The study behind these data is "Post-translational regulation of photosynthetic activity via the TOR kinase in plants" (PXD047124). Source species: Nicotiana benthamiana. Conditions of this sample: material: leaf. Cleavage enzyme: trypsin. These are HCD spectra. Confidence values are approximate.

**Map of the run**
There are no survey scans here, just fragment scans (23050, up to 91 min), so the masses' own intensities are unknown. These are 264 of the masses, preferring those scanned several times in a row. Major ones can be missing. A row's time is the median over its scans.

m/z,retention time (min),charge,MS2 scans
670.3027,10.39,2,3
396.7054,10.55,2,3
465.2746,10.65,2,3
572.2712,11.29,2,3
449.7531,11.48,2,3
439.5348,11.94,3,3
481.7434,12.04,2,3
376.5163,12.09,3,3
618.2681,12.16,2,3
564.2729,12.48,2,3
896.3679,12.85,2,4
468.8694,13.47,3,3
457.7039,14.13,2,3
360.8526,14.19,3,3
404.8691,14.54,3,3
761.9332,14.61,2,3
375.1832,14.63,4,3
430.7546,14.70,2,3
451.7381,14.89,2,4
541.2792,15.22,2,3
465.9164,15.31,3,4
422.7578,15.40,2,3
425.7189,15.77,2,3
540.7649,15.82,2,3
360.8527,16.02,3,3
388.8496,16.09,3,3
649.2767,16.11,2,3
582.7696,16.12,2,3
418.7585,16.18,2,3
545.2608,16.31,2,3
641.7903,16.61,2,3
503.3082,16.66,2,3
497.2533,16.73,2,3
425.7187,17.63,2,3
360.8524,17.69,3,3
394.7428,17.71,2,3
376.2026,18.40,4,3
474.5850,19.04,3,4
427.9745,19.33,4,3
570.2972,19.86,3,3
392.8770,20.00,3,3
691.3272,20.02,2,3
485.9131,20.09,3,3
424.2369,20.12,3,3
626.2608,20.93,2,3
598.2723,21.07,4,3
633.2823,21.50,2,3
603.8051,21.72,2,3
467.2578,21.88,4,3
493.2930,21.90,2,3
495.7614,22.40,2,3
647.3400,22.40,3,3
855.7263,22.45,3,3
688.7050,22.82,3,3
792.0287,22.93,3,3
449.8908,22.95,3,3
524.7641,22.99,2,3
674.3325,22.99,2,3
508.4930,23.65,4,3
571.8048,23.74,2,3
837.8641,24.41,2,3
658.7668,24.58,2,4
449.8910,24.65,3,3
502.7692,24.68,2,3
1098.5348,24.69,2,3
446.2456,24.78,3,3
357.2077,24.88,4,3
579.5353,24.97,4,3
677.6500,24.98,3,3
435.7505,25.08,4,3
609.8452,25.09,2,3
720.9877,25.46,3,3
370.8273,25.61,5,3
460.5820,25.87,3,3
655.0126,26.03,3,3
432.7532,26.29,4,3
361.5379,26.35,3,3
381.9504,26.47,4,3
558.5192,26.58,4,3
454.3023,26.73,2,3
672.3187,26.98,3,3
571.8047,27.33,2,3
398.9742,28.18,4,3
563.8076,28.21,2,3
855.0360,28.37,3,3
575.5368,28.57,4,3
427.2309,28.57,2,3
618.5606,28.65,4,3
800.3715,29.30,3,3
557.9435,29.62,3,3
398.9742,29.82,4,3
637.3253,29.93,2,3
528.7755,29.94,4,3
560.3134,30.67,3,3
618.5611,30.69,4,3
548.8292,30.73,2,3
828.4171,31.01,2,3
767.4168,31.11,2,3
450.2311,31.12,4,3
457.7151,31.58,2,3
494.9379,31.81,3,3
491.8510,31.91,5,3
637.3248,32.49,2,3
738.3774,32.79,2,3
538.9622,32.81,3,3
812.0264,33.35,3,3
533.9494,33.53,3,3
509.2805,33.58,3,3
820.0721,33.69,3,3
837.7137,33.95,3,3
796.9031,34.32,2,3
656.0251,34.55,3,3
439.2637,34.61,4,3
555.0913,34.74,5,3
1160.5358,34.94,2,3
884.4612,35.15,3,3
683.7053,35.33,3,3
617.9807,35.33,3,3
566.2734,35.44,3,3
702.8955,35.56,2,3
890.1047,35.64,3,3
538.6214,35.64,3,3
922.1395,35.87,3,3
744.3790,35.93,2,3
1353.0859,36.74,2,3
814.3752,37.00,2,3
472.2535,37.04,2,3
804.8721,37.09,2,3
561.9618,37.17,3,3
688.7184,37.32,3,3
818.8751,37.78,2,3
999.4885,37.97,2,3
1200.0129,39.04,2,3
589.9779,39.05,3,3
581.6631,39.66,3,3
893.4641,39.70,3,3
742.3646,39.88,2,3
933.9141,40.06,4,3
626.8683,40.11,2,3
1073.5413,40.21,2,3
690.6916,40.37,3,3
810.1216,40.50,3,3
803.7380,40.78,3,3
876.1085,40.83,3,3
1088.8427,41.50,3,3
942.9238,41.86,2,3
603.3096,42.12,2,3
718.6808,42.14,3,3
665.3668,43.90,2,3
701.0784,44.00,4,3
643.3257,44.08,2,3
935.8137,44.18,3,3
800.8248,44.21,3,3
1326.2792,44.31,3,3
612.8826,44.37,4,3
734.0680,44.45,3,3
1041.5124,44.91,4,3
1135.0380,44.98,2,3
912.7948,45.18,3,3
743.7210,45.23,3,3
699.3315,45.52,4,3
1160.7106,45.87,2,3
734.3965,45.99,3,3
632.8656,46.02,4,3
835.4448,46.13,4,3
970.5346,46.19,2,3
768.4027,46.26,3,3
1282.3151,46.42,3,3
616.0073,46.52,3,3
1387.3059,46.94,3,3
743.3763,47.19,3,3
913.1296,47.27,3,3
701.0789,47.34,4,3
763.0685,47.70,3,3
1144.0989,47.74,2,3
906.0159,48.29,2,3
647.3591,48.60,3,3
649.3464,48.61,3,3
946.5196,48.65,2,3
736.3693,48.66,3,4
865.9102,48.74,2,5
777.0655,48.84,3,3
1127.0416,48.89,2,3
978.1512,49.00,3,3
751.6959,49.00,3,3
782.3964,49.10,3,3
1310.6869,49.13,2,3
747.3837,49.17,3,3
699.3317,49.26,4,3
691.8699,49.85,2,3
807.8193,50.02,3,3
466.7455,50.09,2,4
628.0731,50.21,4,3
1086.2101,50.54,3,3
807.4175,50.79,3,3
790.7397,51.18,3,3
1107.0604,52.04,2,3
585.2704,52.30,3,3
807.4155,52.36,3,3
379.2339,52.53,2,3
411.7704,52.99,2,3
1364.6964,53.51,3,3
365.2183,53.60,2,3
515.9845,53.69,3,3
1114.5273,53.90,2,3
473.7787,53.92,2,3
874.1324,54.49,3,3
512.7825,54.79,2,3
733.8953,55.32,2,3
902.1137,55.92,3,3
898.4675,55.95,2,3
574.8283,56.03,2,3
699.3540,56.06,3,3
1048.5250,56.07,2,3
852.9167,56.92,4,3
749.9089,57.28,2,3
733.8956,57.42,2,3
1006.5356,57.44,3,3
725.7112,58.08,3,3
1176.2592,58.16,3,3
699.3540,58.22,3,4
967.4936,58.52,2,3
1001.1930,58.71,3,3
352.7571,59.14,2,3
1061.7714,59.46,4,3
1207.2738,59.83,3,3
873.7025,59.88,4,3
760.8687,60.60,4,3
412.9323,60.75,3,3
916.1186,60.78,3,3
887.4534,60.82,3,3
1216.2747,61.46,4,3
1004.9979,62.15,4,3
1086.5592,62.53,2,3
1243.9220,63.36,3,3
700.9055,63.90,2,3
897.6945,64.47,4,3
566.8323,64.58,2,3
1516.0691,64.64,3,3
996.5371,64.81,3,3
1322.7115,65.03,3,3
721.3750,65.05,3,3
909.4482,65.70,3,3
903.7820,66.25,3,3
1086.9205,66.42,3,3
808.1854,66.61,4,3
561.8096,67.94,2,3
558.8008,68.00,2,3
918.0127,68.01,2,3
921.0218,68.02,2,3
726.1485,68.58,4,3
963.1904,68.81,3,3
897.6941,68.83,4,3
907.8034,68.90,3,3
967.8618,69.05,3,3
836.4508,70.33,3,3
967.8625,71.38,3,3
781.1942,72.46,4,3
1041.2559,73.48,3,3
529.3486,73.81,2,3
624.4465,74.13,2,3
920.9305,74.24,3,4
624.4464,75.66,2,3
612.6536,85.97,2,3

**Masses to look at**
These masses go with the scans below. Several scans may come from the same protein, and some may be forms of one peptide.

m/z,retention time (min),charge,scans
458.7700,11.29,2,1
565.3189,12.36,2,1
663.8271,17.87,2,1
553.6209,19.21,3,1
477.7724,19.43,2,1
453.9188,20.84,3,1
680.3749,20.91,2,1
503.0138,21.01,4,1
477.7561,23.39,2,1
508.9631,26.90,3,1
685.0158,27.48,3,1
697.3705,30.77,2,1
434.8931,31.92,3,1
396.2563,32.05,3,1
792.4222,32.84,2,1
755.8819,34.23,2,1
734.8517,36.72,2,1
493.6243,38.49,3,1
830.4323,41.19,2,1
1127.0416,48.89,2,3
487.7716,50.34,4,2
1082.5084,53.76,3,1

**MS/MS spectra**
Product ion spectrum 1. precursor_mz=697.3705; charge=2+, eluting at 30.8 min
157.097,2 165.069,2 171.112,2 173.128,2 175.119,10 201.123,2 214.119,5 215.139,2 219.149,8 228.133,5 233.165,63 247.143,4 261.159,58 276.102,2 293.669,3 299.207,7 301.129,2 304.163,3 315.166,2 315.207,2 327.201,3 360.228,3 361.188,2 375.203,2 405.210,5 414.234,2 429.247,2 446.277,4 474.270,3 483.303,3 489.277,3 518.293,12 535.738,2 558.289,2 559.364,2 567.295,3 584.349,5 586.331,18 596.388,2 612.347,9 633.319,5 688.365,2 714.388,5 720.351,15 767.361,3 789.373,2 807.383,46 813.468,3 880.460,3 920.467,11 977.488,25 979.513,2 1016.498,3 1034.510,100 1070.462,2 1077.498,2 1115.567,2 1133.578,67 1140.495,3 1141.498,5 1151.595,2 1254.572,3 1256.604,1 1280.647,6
Labelled peaks: 175.119 -> y1; 304.163 -> y2; 405.210 -> y3; 518.293 -> y4; 633.319 -> y5; 720.351 -> y6; 807.383 -> y7; 920.467 -> y8; 977.488 -> y9; 1034.510 -> y10; 1133.578 -> y11; 567.295 -> y11++; 1280.647 -> y12; 261.159 -> b2; 360.228 -> b3; 474.270 -> b5; 789.373 -> y7-H2O; 1016.498 -> y10-H2O; 1115.567 -> y11-H2O; 558.289 -> y11-H2O++; 233.165 -> a2; 446.277 -> a5; 688.365 -> parent-H2O++; 157.097 -> internal VG; 171.112 -> internal GL; 173.128 -> internal LS-CO; 201.123 -> internal LS; 214.119 -> internal VGG; 215.139 -> internal IT; 219.149 -> internal FV-CO; 228.133 -> internal GGL; 247.143 -> internal FV; 315.166 -> internal GGLS; 327.201 -> internal VGGL; 361.188 -> internal FVGG
Top hit: IFVGGLSSDITER
Est. probability: 99%

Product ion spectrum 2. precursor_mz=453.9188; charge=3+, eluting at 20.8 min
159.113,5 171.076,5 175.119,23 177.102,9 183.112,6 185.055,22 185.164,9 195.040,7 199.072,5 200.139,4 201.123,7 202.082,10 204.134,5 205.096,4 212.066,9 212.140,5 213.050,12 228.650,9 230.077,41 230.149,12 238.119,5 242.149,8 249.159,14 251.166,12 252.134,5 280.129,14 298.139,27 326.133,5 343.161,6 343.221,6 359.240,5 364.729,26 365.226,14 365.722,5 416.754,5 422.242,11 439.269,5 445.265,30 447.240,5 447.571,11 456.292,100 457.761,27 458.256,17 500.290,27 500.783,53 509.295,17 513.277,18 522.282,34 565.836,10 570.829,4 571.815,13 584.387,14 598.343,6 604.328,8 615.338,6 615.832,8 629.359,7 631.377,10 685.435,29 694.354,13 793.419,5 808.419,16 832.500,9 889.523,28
Labelled peaks: 175.119 -> y1; 359.240 -> y3; 456.292 -> y4; 228.650 -> y4++; 584.387 -> y5; 685.435 -> y6; 343.221 -> y6++; 832.500 -> y7; 416.754 -> y7++; 889.523 -> y8; 445.265 -> y8++; 509.295 -> y9++; 565.836 -> y10++; 230.077 -> b2; 343.161 -> b3; 439.269 -> y4-NH3; 500.290 -> y9-H2O++; 500.783 -> y9-NH3++; 212.066 -> b2-H2O; 213.050 -> b2-NH3; 326.133 -> b3-NH3; 202.082 -> a2; 177.102 -> internal GF-CO; 205.096 -> internal GF; 212.140 -> internal TK-H2O; 230.149 -> internal TK; 242.149 -> internal IQ
Top hit: DNIQGFTKPAIR
Est. probability: 75%

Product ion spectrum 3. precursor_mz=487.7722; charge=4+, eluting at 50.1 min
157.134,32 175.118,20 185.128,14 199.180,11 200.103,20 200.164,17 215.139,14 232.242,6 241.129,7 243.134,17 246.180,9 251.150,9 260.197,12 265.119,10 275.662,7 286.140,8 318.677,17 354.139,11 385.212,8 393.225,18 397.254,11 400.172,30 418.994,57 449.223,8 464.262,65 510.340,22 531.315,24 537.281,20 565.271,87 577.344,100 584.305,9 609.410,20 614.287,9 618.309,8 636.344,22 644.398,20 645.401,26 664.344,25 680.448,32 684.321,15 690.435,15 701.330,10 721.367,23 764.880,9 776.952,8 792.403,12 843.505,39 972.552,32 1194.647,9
Labelled peaks: 260.197 -> y2; 397.254 -> y3; 510.340 -> y4; 609.410 -> y5; 680.448 -> y6; 843.505 -> y7; 972.552 -> y8; 565.271 -> b5; 664.344 -> b6; 721.367 -> b7; 792.403 -> b8; 241.129 -> b2-NH3; 393.225 -> a3; 537.281 -> a5; 636.344 -> a6; 200.103 -> internal GAA; 385.212 -> internal AAIE
Top hit: TRYSGVGAAIEYAVLHLK
Est. probability: 99%

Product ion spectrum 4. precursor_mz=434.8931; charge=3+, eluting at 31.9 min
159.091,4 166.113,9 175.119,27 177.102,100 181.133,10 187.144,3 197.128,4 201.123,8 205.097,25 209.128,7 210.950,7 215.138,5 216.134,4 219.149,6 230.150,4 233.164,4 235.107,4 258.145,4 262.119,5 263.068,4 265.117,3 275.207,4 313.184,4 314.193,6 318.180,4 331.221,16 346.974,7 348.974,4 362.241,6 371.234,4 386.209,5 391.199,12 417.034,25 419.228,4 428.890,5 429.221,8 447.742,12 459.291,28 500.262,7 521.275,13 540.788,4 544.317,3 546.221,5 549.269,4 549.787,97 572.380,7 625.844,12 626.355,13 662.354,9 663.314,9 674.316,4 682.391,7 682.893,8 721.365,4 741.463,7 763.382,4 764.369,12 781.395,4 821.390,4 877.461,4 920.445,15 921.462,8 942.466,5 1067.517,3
Labelled peaks: 175.119 -> y1; 331.221 -> y2; 166.113 -> y2++; 781.395 -> y6; 391.199 -> y6++; 447.742 -> y7++; 521.275 -> y8++; 549.787 -> y9++; 205.097 -> b2; 262.119 -> b3; 314.193 -> y2-NH3; 500.262 -> y4-NH3; 663.314 -> y5-NH3; 763.382 -> y6-H2O; 764.369 -> y6-NH3; 540.788 -> y9-H2O++; 177.102 -> a2; 428.890 -> parent-H2O+++; 187.144 -> internal LT-CO; 197.128 -> internal LT-H2O; 215.138 -> internal LT; 235.107 -> internal YA; 265.117 -> internal TY; 318.180 -> internal GFL; 419.228 -> internal GFLT; 429.221 -> parent-H2O+++ isotope
Top hit: GFGFLTYADRR
Est. probability: 99%

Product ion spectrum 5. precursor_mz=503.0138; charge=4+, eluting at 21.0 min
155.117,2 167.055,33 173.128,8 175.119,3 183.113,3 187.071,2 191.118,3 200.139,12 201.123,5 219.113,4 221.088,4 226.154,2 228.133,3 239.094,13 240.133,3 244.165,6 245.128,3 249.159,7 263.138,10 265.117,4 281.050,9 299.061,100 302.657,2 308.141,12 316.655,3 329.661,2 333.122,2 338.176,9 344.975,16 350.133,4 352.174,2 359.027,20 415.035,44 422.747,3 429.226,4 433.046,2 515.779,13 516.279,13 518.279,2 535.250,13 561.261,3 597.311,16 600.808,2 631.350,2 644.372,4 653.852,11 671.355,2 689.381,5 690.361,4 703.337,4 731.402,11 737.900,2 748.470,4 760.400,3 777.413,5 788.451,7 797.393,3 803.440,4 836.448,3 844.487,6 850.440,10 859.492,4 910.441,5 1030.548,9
Labelled peaks: 244.165 -> y2; 516.279 -> y5; 644.372 -> y6; 731.402 -> y7; 844.487 -> y8; 422.747 -> y8++; 1030.548 -> y10; 515.779 -> y10++; 597.311 -> y11++; 653.852 -> y12++; 737.900 -> y14++; 535.250 -> b4; 316.655 -> b5++; 703.337 -> b6; 352.174 -> b6++; 226.154 -> y2-H2O; 308.141 -> b5-NH3++; 265.117 -> a2; 350.133 -> internal YGE
Top hit: YEKNPALYGELSKGQSPK
Est. probability: 99%

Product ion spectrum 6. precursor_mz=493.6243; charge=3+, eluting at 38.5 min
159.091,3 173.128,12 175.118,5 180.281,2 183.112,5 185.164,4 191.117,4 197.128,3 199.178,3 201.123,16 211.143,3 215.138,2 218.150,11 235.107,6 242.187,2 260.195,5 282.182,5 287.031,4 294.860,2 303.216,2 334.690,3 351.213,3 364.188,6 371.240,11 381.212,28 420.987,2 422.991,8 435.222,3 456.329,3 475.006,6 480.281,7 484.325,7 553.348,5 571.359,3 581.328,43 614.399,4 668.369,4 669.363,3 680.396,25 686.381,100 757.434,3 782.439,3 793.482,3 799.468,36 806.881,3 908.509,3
Labelled peaks: 218.150 -> y2; 381.212 -> y3; 480.281 -> y4; 581.328 -> y5; 680.396 -> y6; 793.482 -> y7; 908.509 -> y8; 371.240 -> b3; 484.325 -> b4; 571.359 -> b5; 686.381 -> b6; 799.468 -> b7; 201.123 -> y2-NH3; 364.188 -> y3-NH3; 553.348 -> b5-H2O; 668.369 -> b6-H2O; 669.363 -> b6-NH3; 334.690 -> b6-H2O++; 782.439 -> b7-NH3; 456.329 -> a4; 197.128 -> internal TI-H2O; 215.138 -> internal TI; 235.107 -> internal YA; 435.222 -> internal TVYA
Top hit: RTILSDLVTVYAK
Est. probability: 99%

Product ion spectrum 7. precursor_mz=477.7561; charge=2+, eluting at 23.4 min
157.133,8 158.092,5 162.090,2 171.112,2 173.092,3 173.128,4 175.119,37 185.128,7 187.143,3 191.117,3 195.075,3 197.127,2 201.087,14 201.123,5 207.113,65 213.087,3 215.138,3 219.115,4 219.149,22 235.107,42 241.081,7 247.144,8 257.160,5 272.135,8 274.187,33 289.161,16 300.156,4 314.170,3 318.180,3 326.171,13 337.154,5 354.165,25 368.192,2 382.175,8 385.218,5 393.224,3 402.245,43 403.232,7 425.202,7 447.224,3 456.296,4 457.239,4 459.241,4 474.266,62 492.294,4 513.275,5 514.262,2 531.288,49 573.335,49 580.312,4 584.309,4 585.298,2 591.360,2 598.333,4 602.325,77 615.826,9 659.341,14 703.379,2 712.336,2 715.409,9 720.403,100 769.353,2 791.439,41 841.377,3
Labelled peaks: 175.119 -> y1; 274.187 -> y2; 403.232 -> y3; 474.266 -> y4; 573.335 -> y5; 720.403 -> y6; 791.439 -> y7; 235.107 -> b2; 382.175 -> b3; 158.092 -> y1-NH3; 257.160 -> y2-NH3; 385.218 -> y3-H2O; 457.239 -> y4-NH3; 703.379 -> y6-NH3; 207.113 -> a2; 171.112 -> internal VA; 173.092 -> internal AE-CO; 201.087 -> internal AE; 219.149 -> internal FV-CO; 247.144 -> internal FV; 300.156 -> internal VAE; 318.180 -> internal AFV; 447.224 -> internal FVAE
Top hit: YAFVAEVR
Est. probability: 99%

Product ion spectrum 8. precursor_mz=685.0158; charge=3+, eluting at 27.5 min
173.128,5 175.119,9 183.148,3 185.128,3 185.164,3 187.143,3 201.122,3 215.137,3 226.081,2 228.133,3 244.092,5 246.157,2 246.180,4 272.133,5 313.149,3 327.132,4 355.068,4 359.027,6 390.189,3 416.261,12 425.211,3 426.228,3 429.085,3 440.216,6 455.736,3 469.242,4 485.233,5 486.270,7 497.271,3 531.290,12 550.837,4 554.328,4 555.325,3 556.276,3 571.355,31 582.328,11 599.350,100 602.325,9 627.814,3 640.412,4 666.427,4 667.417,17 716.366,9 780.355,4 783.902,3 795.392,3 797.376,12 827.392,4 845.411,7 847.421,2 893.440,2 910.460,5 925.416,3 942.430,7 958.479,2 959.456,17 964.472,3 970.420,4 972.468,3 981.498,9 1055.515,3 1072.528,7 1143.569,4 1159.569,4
Labelled peaks: 175.119 -> y1; 246.157 -> y2; 416.261 -> y4; 531.290 -> y5; 602.325 -> y6; 716.366 -> y7; 845.411 -> y8; 959.456 -> y9; 1072.528 -> y10; 1143.569 -> y11; 485.233 -> b5; 797.376 -> b8; 910.460 -> b9; 981.498 -> b10; 827.392 -> y8-H2O; 942.430 -> y9-NH3; 1055.515 -> y10-NH3; 780.355 -> b8-NH3; 893.440 -> b9-NH3; 964.472 -> b10-NH3; 244.092 -> internal AN[Deamidated]G; 313.149 -> internal PSQ; 497.271 -> internal PSQLA
Top hit: IGANEPSQLAINENAN[Deamidated]GLAR
Est. probability: 99%

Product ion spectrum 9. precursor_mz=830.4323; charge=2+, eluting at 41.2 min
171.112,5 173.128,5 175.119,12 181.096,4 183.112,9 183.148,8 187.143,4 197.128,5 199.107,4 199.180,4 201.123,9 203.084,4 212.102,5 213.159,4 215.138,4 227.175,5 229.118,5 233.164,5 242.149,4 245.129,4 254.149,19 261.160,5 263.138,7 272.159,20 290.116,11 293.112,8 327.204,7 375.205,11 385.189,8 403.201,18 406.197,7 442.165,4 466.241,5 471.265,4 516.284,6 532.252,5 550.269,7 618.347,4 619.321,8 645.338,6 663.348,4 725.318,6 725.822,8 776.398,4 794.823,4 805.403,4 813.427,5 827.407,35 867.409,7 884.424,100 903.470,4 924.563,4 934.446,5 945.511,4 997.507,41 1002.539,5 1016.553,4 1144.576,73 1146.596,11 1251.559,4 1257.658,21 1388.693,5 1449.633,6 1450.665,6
Labelled peaks: 175.119 -> y1; 466.241 -> y3; 827.407 -> y6; 884.424 -> y7; 997.507 -> y8; 1144.576 -> y9; 1257.658 -> y10; 1388.693 -> y11; 201.123 -> b2; 272.159 -> b3; 403.201 -> b4; 516.284 -> b5; 663.348 -> b6; 183.112 -> b2-H2O; 254.149 -> b3-H2O; 385.189 -> b4-H2O; 645.338 -> b6-H2O; 173.128 -> a2; 375.205 -> a4; 171.112 -> internal LG; 181.096 -> internal PT-H2O; 199.107 -> internal PT; 203.084 -> internal AM; 233.164 -> internal IF-CO; 245.129 -> internal MI; 261.160 -> internal IF; 290.116 -> internal SAM
Top hit: LSAMIFLGPTYYQR
Est. probability: 99%

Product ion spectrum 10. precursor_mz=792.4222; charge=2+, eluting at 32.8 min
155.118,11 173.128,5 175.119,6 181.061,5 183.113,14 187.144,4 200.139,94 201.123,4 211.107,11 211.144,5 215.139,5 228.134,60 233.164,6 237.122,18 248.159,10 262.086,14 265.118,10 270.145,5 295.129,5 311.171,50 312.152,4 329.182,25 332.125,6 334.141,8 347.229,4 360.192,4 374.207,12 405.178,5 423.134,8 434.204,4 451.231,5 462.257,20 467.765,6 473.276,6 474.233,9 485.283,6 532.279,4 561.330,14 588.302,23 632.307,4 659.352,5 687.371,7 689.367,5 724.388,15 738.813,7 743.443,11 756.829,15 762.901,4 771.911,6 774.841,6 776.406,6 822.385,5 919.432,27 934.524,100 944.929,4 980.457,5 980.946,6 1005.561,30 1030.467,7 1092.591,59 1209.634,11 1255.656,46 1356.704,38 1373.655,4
Labelled peaks: 248.159 -> y2; 347.229 -> y3; 462.257 -> y4; 561.330 -> y5; 724.388 -> y6; 934.524 -> y8; 467.765 -> y8++; 1005.561 -> y9; 1092.591 -> y10; 1255.656 -> y11; 1356.704 -> y12; 228.134 -> b2; 329.182 -> b3; 211.107 -> b2-NH3; 311.171 -> b3-H2O; 312.152 -> b3-NH3; 474.233 -> b4-H2O; 632.307 -> b6-H2O; 200.139 -> a2; 173.128 -> internal VT-CO; 183.113 -> internal VT-H2O; 187.144 -> internal LT-CO; 201.123 -> internal VT; 211.144 -> internal PL; 215.139 -> internal LT; 237.122 -> internal TY-CO; 265.118 -> internal TY; 374.207 -> internal PLY; 473.276 -> internal PLYV; 588.302 -> internal PLYVD; 687.371 -> internal PLYVDV
Top hit: NLTYSAPLYVDVTK
Est. probability: 99%

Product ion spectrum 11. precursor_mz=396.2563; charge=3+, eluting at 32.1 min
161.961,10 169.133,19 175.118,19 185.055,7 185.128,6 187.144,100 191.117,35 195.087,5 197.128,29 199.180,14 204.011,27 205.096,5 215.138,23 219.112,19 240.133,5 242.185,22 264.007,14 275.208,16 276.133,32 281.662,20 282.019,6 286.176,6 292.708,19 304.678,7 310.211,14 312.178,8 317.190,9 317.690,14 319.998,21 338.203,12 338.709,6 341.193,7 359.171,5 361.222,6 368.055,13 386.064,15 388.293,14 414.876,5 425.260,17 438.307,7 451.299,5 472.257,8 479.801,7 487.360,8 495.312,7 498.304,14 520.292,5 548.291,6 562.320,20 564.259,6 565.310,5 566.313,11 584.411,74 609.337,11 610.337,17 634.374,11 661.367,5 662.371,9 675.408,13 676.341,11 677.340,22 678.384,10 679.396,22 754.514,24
Labelled peaks: 275.208 -> y2; 388.293 -> y3; 487.360 -> y4; 584.411 -> y5; 292.708 -> y5++; 754.514 -> y7; 451.299 -> y8++; 215.138 -> b2; 286.176 -> b3; 197.128 -> b2-H2O; 472.257 -> b5-H2O; 187.144 -> a2; 276.133 -> internal AFG; 310.211 -> internal IPV; 438.307 -> internal PVLK
Top hit: TLAFGIPVLKK
Est. probability: 99%

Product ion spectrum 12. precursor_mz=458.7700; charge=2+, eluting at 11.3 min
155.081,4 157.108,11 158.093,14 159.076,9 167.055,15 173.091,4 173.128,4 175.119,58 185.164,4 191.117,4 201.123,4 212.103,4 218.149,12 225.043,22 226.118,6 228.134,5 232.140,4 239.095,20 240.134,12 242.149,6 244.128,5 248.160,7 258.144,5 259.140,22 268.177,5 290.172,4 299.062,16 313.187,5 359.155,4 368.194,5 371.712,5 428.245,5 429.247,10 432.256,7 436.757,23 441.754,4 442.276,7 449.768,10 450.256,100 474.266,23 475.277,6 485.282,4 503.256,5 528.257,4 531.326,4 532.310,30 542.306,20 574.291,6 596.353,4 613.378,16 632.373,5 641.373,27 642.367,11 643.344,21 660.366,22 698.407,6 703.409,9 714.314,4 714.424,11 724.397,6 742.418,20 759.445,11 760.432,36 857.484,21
Labelled peaks: 175.119 -> y1; 432.256 -> y4; 531.326 -> y5; 632.373 -> y6; 703.409 -> y7; 760.432 -> y8; 485.282 -> b5; 542.306 -> b6; 641.373 -> b7; 742.418 -> b8; 371.712 -> b8++; 157.108 -> y1-H2O; 158.093 -> y1-NH3; 259.140 -> y2-NH3; 613.378 -> a7; 714.424 -> a8; 449.768 -> parent-H2O++; 450.256 -> parent-NH3++; 155.081 -> internal AT-H2O; 173.091 -> internal AT; 173.128 -> internal TV-CO; 201.123 -> internal TV; 240.134 -> internal TVG-H2O; 258.144 -> internal TVG
Top hit: RGATVGVTR
Est. probability: 99%

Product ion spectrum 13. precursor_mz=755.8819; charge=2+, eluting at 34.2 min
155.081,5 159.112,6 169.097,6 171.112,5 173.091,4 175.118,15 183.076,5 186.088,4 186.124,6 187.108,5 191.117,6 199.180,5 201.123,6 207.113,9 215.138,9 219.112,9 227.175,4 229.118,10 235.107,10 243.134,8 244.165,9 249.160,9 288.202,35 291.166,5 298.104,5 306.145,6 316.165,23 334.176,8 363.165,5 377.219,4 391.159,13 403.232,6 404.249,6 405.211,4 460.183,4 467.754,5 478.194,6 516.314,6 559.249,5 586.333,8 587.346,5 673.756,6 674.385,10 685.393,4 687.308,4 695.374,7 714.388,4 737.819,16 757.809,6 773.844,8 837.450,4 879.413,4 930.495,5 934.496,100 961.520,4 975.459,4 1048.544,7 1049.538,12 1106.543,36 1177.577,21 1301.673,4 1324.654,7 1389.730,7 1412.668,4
Labelled peaks: 175.118 -> y1; 288.202 -> y2; 403.232 -> y3; 516.314 -> y4; 587.346 -> y5; 674.385 -> y6; 837.450 -> y7; 934.496 -> y8; 467.754 -> y8++; 1049.538 -> y9; 235.107 -> b2; 306.145 -> b3; 207.113 -> a2
Top hit: SFARDPYSAIDIR
Est. probability: 99%

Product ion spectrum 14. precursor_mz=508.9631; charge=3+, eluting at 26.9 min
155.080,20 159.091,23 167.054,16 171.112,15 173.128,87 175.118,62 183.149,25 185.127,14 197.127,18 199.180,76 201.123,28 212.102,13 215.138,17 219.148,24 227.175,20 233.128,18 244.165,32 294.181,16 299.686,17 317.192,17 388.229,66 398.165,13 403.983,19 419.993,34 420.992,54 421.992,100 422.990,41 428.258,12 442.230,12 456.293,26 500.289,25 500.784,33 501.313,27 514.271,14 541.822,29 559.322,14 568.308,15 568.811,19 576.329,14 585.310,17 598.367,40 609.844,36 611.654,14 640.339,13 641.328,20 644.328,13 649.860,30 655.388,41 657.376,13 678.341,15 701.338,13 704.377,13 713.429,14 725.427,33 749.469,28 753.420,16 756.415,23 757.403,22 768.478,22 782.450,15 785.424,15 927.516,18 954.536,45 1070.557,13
Labelled peaks: 175.118 -> y1; 317.192 -> y3; 388.229 -> y4; 501.313 -> y5; 598.367 -> y6; 299.686 -> y6++; 655.388 -> y7; 768.478 -> y8; 954.536 -> y10; 541.822 -> y11++; 649.860 -> y13++; 227.175 -> b2; 757.403 -> b7; 927.516 -> b9; 199.180 -> a2
Top hit: LLSEKGELGPIAAAR
Est. probability: 99%

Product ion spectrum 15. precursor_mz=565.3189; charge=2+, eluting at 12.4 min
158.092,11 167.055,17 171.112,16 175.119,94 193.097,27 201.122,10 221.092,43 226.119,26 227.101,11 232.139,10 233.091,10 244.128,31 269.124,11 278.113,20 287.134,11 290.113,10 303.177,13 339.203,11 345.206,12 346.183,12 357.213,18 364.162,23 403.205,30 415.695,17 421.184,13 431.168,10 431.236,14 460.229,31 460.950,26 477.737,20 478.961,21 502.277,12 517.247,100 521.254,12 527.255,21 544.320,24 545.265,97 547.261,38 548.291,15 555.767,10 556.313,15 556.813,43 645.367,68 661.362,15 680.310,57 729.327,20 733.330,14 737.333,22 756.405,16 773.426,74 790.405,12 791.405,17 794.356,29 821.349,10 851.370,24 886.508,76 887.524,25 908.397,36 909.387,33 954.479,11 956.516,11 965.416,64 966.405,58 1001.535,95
Labelled peaks: 175.119 -> y1; 303.177 -> y2; 431.236 -> y3; 544.320 -> y4; 645.367 -> y5; 773.426 -> y6; 886.508 -> y7; 1001.535 -> y8; 244.128 -> b2; 357.213 -> b3; 158.092 -> y1-NH3; 756.405 -> y6-NH3; 226.119 -> b2-H2O; 227.101 -> b2-NH3; 339.203 -> b3-H2O; 556.313 -> parent-H2O++
Top hit: KDIQTLQQR
Est. probability: 99%

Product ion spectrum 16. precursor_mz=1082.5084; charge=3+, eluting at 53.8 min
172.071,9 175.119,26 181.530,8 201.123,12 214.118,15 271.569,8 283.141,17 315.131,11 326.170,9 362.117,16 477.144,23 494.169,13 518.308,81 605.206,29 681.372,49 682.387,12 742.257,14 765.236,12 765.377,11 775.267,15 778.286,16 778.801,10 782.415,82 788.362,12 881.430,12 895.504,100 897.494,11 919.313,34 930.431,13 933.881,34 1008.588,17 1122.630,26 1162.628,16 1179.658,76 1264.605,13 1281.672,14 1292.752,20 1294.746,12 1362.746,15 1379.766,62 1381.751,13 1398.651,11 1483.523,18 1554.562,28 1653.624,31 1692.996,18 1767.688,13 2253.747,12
Labelled peaks: 175.119 -> y1; 518.308 -> y4; 681.372 -> y5; 782.415 -> y6; 895.504 -> y7; 1008.588 -> y8; 1122.630 -> y9; 1179.658 -> y10; 1292.752 -> y11; 1379.766 -> y12; 362.117 -> b3; 477.144 -> b4; 605.206 -> b5; 765.236 -> b6; 1483.523 -> b12; 742.257 -> b12++; 1554.562 -> b13; 1653.624 -> b14; 1767.688 -> b15; 933.881 -> b16++; 1162.628 -> y10-NH3; 1362.746 -> y12-NH3; 919.313 -> b8-H2O; 172.071 -> internal GN; 201.123 -> internal SL; 214.118 -> internal VN; 315.131 -> internal ADQ
Top hit: C[Pyro-carbamidomethyl]FADQC[Carbamidomethyl]TAC[Carbamidomethyl]EKEAVNVSLGNLLTYPFVR
Est. probability: 70%

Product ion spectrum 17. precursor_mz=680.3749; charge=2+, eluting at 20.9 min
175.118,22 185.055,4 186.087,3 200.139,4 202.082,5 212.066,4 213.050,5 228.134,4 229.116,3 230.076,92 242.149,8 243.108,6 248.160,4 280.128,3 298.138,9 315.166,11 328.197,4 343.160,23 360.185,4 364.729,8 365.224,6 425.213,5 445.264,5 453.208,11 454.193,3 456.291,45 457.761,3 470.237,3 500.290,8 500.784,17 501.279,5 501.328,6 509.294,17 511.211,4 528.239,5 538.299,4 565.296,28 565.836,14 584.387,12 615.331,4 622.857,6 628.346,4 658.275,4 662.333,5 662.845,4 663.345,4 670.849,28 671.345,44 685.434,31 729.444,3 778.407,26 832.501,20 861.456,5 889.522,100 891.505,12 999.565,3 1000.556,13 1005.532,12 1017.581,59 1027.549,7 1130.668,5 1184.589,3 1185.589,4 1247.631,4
Labelled peaks: 175.118 -> y1; 456.291 -> y4; 584.387 -> y5; 685.434 -> y6; 832.501 -> y7; 889.522 -> y8; 445.264 -> y8++; 1017.581 -> y9; 509.294 -> y9++; 1130.668 -> y10; 565.836 -> y10++; 622.857 -> y11++; 230.076 -> b2; 343.160 -> b3; 528.239 -> b5; 999.565 -> y9-H2O; 1000.556 -> y9-NH3; 500.290 -> y9-H2O++; 500.784 -> y9-NH3++; 212.066 -> b2-H2O; 213.050 -> b2-NH3; 453.208 -> b4-H2O; 454.193 -> b4-NH3; 511.211 -> b5-NH3; 658.275 -> b6-NH3; 202.082 -> a2; 315.166 -> a3; 186.087 -> internal QG; 200.139 -> internal NI-CO; 228.134 -> internal NI; 242.149 -> internal IQ
Top hit: DNIQGFTKPAIR
Est. probability: 75%

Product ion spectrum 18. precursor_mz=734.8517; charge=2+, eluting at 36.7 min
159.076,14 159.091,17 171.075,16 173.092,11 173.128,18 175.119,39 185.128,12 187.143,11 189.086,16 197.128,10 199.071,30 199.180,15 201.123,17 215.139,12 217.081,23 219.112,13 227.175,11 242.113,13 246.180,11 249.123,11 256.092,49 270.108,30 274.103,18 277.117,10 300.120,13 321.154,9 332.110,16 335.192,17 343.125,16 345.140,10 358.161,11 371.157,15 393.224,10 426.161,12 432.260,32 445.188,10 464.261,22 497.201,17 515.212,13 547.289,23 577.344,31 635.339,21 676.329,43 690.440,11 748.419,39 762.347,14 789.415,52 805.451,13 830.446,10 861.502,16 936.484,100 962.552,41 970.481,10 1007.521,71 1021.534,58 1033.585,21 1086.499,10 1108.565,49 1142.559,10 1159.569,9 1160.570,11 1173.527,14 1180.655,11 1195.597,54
Labelled peaks: 246.180 -> y2; 432.260 -> y3; 547.289 -> y4; 676.329 -> y5; 789.415 -> y6; 936.484 -> y7; 1007.521 -> y8; 1108.565 -> y9; 1195.597 -> y10; 274.103 -> b3; 256.092 -> b3-H2O; 343.125 -> b4-H2O; 515.212 -> b6-H2O; 358.161 -> internal IED; 159.091 -> W immonium
Top hit: GSESTAFIEDWVK
Est. probability: 99%

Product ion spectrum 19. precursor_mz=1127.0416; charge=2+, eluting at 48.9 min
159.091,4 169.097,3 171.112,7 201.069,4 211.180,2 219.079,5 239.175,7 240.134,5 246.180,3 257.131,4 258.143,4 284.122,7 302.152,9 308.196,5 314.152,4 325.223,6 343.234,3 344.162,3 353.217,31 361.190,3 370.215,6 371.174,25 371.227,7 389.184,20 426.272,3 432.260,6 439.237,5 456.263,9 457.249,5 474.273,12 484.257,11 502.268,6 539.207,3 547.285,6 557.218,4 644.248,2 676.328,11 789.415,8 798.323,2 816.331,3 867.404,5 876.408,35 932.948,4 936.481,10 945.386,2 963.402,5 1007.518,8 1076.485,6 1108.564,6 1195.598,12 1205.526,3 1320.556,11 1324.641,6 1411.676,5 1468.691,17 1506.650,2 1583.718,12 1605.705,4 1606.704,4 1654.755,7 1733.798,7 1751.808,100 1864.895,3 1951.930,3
Compared with scan 18, the neutral mass is about 784.38 Da heavier. Shared peaks include scan 18's y3, y4, y5, y6, y7, y8, y9 and y10.
Labelled peaks: 246.180 -> y2; 432.260 -> y3; 547.285 -> y4; 676.328 -> y5; 789.415 -> y6; 936.481 -> y7; 1007.518 -> y8; 1108.564 -> y9; 1195.598 -> y10; 1324.641 -> y11; 1411.676 -> y12; 1468.691 -> y13; 1583.718 -> y14; 1654.755 -> y15; 1751.808 -> y16; 876.408 -> y16++; 1864.895 -> y17; 932.948 -> y17++; 1951.930 -> y18; 171.112 -> b2; 302.152 -> b3; 389.184 -> b4; 502.268 -> b5; 1733.798 -> y16-H2O; 867.404 -> y16-H2O++; 371.174 -> b4-H2O; 484.257 -> b5-H2O; 361.190 -> a4; 474.273 -> a5; 169.097 -> internal PA; 201.069 -> internal MS-H2O; 219.079 -> internal MS; 284.122 -> internal PAD; 557.218 -> internal PADGSE; 159.091 -> W immonium
Top hit: GLMSLPADGSESTAFIEDWVK
Est. probability: 99%

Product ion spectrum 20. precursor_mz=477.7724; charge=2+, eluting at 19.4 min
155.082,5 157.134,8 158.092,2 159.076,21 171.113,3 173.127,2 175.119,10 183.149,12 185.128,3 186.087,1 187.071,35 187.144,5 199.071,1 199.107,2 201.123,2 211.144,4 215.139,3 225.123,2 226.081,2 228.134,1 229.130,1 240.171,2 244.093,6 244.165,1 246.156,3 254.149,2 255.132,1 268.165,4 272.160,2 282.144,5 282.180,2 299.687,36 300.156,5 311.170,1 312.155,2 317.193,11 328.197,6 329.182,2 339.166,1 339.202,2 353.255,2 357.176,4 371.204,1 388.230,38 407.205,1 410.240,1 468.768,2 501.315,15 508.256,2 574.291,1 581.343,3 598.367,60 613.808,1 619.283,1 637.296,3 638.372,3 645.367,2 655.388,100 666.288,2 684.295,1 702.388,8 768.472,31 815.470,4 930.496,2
Compared with scan 14, the neutral mass is about 570.34 Da lighter. Shared peaks include scan 14's y1, y3, y4, y5, y6, y6++, y7 and y8. Shifted by that mass: scan 14's b7 to 187.071 (b2 here), b9 to 357.176 (b4 here).
Labelled peaks: 175.119 -> y1; 246.156 -> y2; 317.193 -> y3; 388.230 -> y4; 501.315 -> y5; 598.367 -> y6; 299.687 -> y6++; 655.388 -> y7; 328.197 -> y7++; 768.472 -> y8; 187.071 -> b2; 300.156 -> b3; 357.176 -> b4; 158.092 -> y1-NH3; 229.130 -> y2-NH3; 371.204 -> y4-NH3; 581.343 -> y6-NH3; 282.144 -> b3-H2O; 339.166 -> b4-H2O; 159.076 -> a2; 272.160 -> a3; 329.182 -> a4; 468.768 -> parent-H2O++; 155.082 -> internal GP; 157.134 -> internal IA-CO; 171.113 -> internal LG; 183.149 -> internal PI-CO; 185.128 -> internal IA; 211.144 -> internal PI; 268.165 -> internal LGP; 282.180 -> internal PIA; 339.202 -> internal GPIA
Top hit: GELGPIAAAR
Est. probability: 99%

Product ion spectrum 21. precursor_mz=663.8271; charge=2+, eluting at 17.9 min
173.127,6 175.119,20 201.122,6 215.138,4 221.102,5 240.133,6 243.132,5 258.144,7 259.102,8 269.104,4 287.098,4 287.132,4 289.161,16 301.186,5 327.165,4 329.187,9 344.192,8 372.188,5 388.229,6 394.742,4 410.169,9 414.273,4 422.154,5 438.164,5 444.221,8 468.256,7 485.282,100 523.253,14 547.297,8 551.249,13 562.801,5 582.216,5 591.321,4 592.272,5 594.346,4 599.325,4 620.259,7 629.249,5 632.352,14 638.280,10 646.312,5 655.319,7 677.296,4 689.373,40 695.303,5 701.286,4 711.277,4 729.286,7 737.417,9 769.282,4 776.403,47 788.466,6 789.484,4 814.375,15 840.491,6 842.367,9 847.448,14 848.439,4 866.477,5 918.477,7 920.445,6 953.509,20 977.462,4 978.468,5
Labelled peaks: none
Top hit: none found

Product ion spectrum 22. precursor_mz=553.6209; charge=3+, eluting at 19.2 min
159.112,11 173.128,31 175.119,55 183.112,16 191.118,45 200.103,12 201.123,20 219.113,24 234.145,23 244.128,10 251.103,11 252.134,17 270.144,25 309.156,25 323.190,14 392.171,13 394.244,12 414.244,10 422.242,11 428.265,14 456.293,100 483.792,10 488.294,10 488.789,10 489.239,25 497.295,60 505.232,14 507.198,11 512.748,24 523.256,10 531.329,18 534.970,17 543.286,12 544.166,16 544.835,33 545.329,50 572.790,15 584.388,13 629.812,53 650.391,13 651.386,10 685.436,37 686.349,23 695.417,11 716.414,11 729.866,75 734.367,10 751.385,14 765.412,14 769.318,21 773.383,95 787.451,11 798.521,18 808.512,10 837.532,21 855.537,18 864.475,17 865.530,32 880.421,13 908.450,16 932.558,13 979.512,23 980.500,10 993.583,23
Labelled peaks: 175.119 -> y1; 523.256 -> y8++; 572.790 -> y9++; 629.812 -> y10++; 686.349 -> y11++; 729.866 -> y12++; 773.383 -> y13++; 201.123 -> b2; 183.112 -> b2-H2O; 270.144 -> b3-H2O; 734.367 -> b13-NH3++; 173.128 -> a2
Top hit: LSSINVENVEENRR
Est. probability: 99%

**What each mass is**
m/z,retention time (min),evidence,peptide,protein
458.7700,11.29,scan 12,RGATVGVTR,DNA-directed RNA polymerase subunit beta (A0A1U7VTM5)
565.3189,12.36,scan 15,KDIQTLQQR,DNA-directed RNA polymerase subunit beta (A0A1U7VTM5)
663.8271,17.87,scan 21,unassigned,-
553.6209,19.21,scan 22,LSSINVENVEENRR,a variant or close relative of Fructose-bisphosphate aldolase (A0A1U7XHJ7)
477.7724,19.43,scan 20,GELGPIAAAR,"Carbonic anhydrase, chloroplastic (P27141)"
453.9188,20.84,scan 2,DNIQGFTKPAIR (uncertain),-
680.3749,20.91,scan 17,DNIQGFTKPAIR (uncertain),-
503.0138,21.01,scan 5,YEKNPALYGELSKGQSPK,"Carbonic anhydrase, chloroplastic (P27141)"
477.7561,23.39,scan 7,YAFVAEVR,DNA-directed RNA polymerase subunit beta (A0A1U7VTM5)
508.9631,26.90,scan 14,LLSEKGELGPIAAAR,"Carbonic anhydrase, chloroplastic (P27141)"
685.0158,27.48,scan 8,IGANEPSQLAINENAN[Deamidated]GLAR,Fructose-bisphosphate aldolase (A0A1U7XHJ7)
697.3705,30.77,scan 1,IFVGGLSSDITER,Glycine-rich RNA-binding protein GRP1A-like isoform X1 (A0A1U7WIA6)
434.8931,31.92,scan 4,GFGFLTYADRR,Glycine-rich RNA-binding protein GRP1A-like isoform X1 (A0A1U7WIA6)
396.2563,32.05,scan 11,TLAFGIPVLKK,RNA helicase (A0A1U7XSN0)
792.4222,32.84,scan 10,NLTYSAPLYVDVTK,DNA-directed RNA polymerase subunit beta (A0A1U7VTM5)
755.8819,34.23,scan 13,SFARDPYSAIDIR,Uncharacterized protein LOC107761629 (A0AC58T9L0)
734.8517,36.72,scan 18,GSESTAFIEDWVK,"Carbonic anhydrase, chloroplastic (P27141)"
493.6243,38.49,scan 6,RTILSDLVTVYAK,RNA helicase (A0A1U7XSN0)
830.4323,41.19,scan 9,LSAMIFLGPTYYQR,DNA-directed RNA polymerase subunit beta (A0A1U7VTM5)
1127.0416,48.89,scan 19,GLMSLPADGSESTAFIEDWVK,"Carbonic anhydrase, chloroplastic (P27141)"
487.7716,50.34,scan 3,TRYSGVGAAIEYAVLHLK,"Carbonic anhydrase, chloroplastic (P27141)"
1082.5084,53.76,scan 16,C[Pyro-carbamidomethyl]FADQC[Carbamidomethyl]TAC[Carbamidomethyl]EKEAVNVSLGNLLTYPFVR (uncertain),"Carbonic anhydrase, chloroplastic (P27141), if the peptide is right"

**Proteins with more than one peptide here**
- Scans 1 and 4: 2 peptides of Glycine-rich RNA-binding protein GRP1A-like isoform X1 (LOC104227768, A0A1U7WIA6, Nicotiana sylvestris). These scans cover residues 10-22 and 50-60 of its 275 residues.
- Scans 3, 5, 14, 18, 19 and 20: 6 peptides of Carbonic anhydrase, chloroplastic (P27141, Nicotiana tabacum). These scans cover residues 80-94, 129-146, 186-203 and 220-240 of its 321 residues. Scan 16 may belong here too.
- Scans 6 and 11: 2 peptides of RNA helicase (LOC104237112, A0A1U7XSN0, Nicotiana sylvestris). These scans cover residues 155-165 and 339-351 of its 741 residues.
- Scans 7, 9, 10, 12 and 15: 5 peptides of DNA-directed RNA polymerase subunit beta (LOC104216839, A0A1U7VTM5, Nicotiana sylvestris). These scans cover residues 118-131, 221-228, 328-336, 640-648 and 1041-1054 of its 1191 residues.
- Scans 8 and 22: 2 peptides of Fructose-bisphosphate aldolase (LOC104236811, A0A1U7XHJ7, Nicotiana sylvestris) or of its close relatives.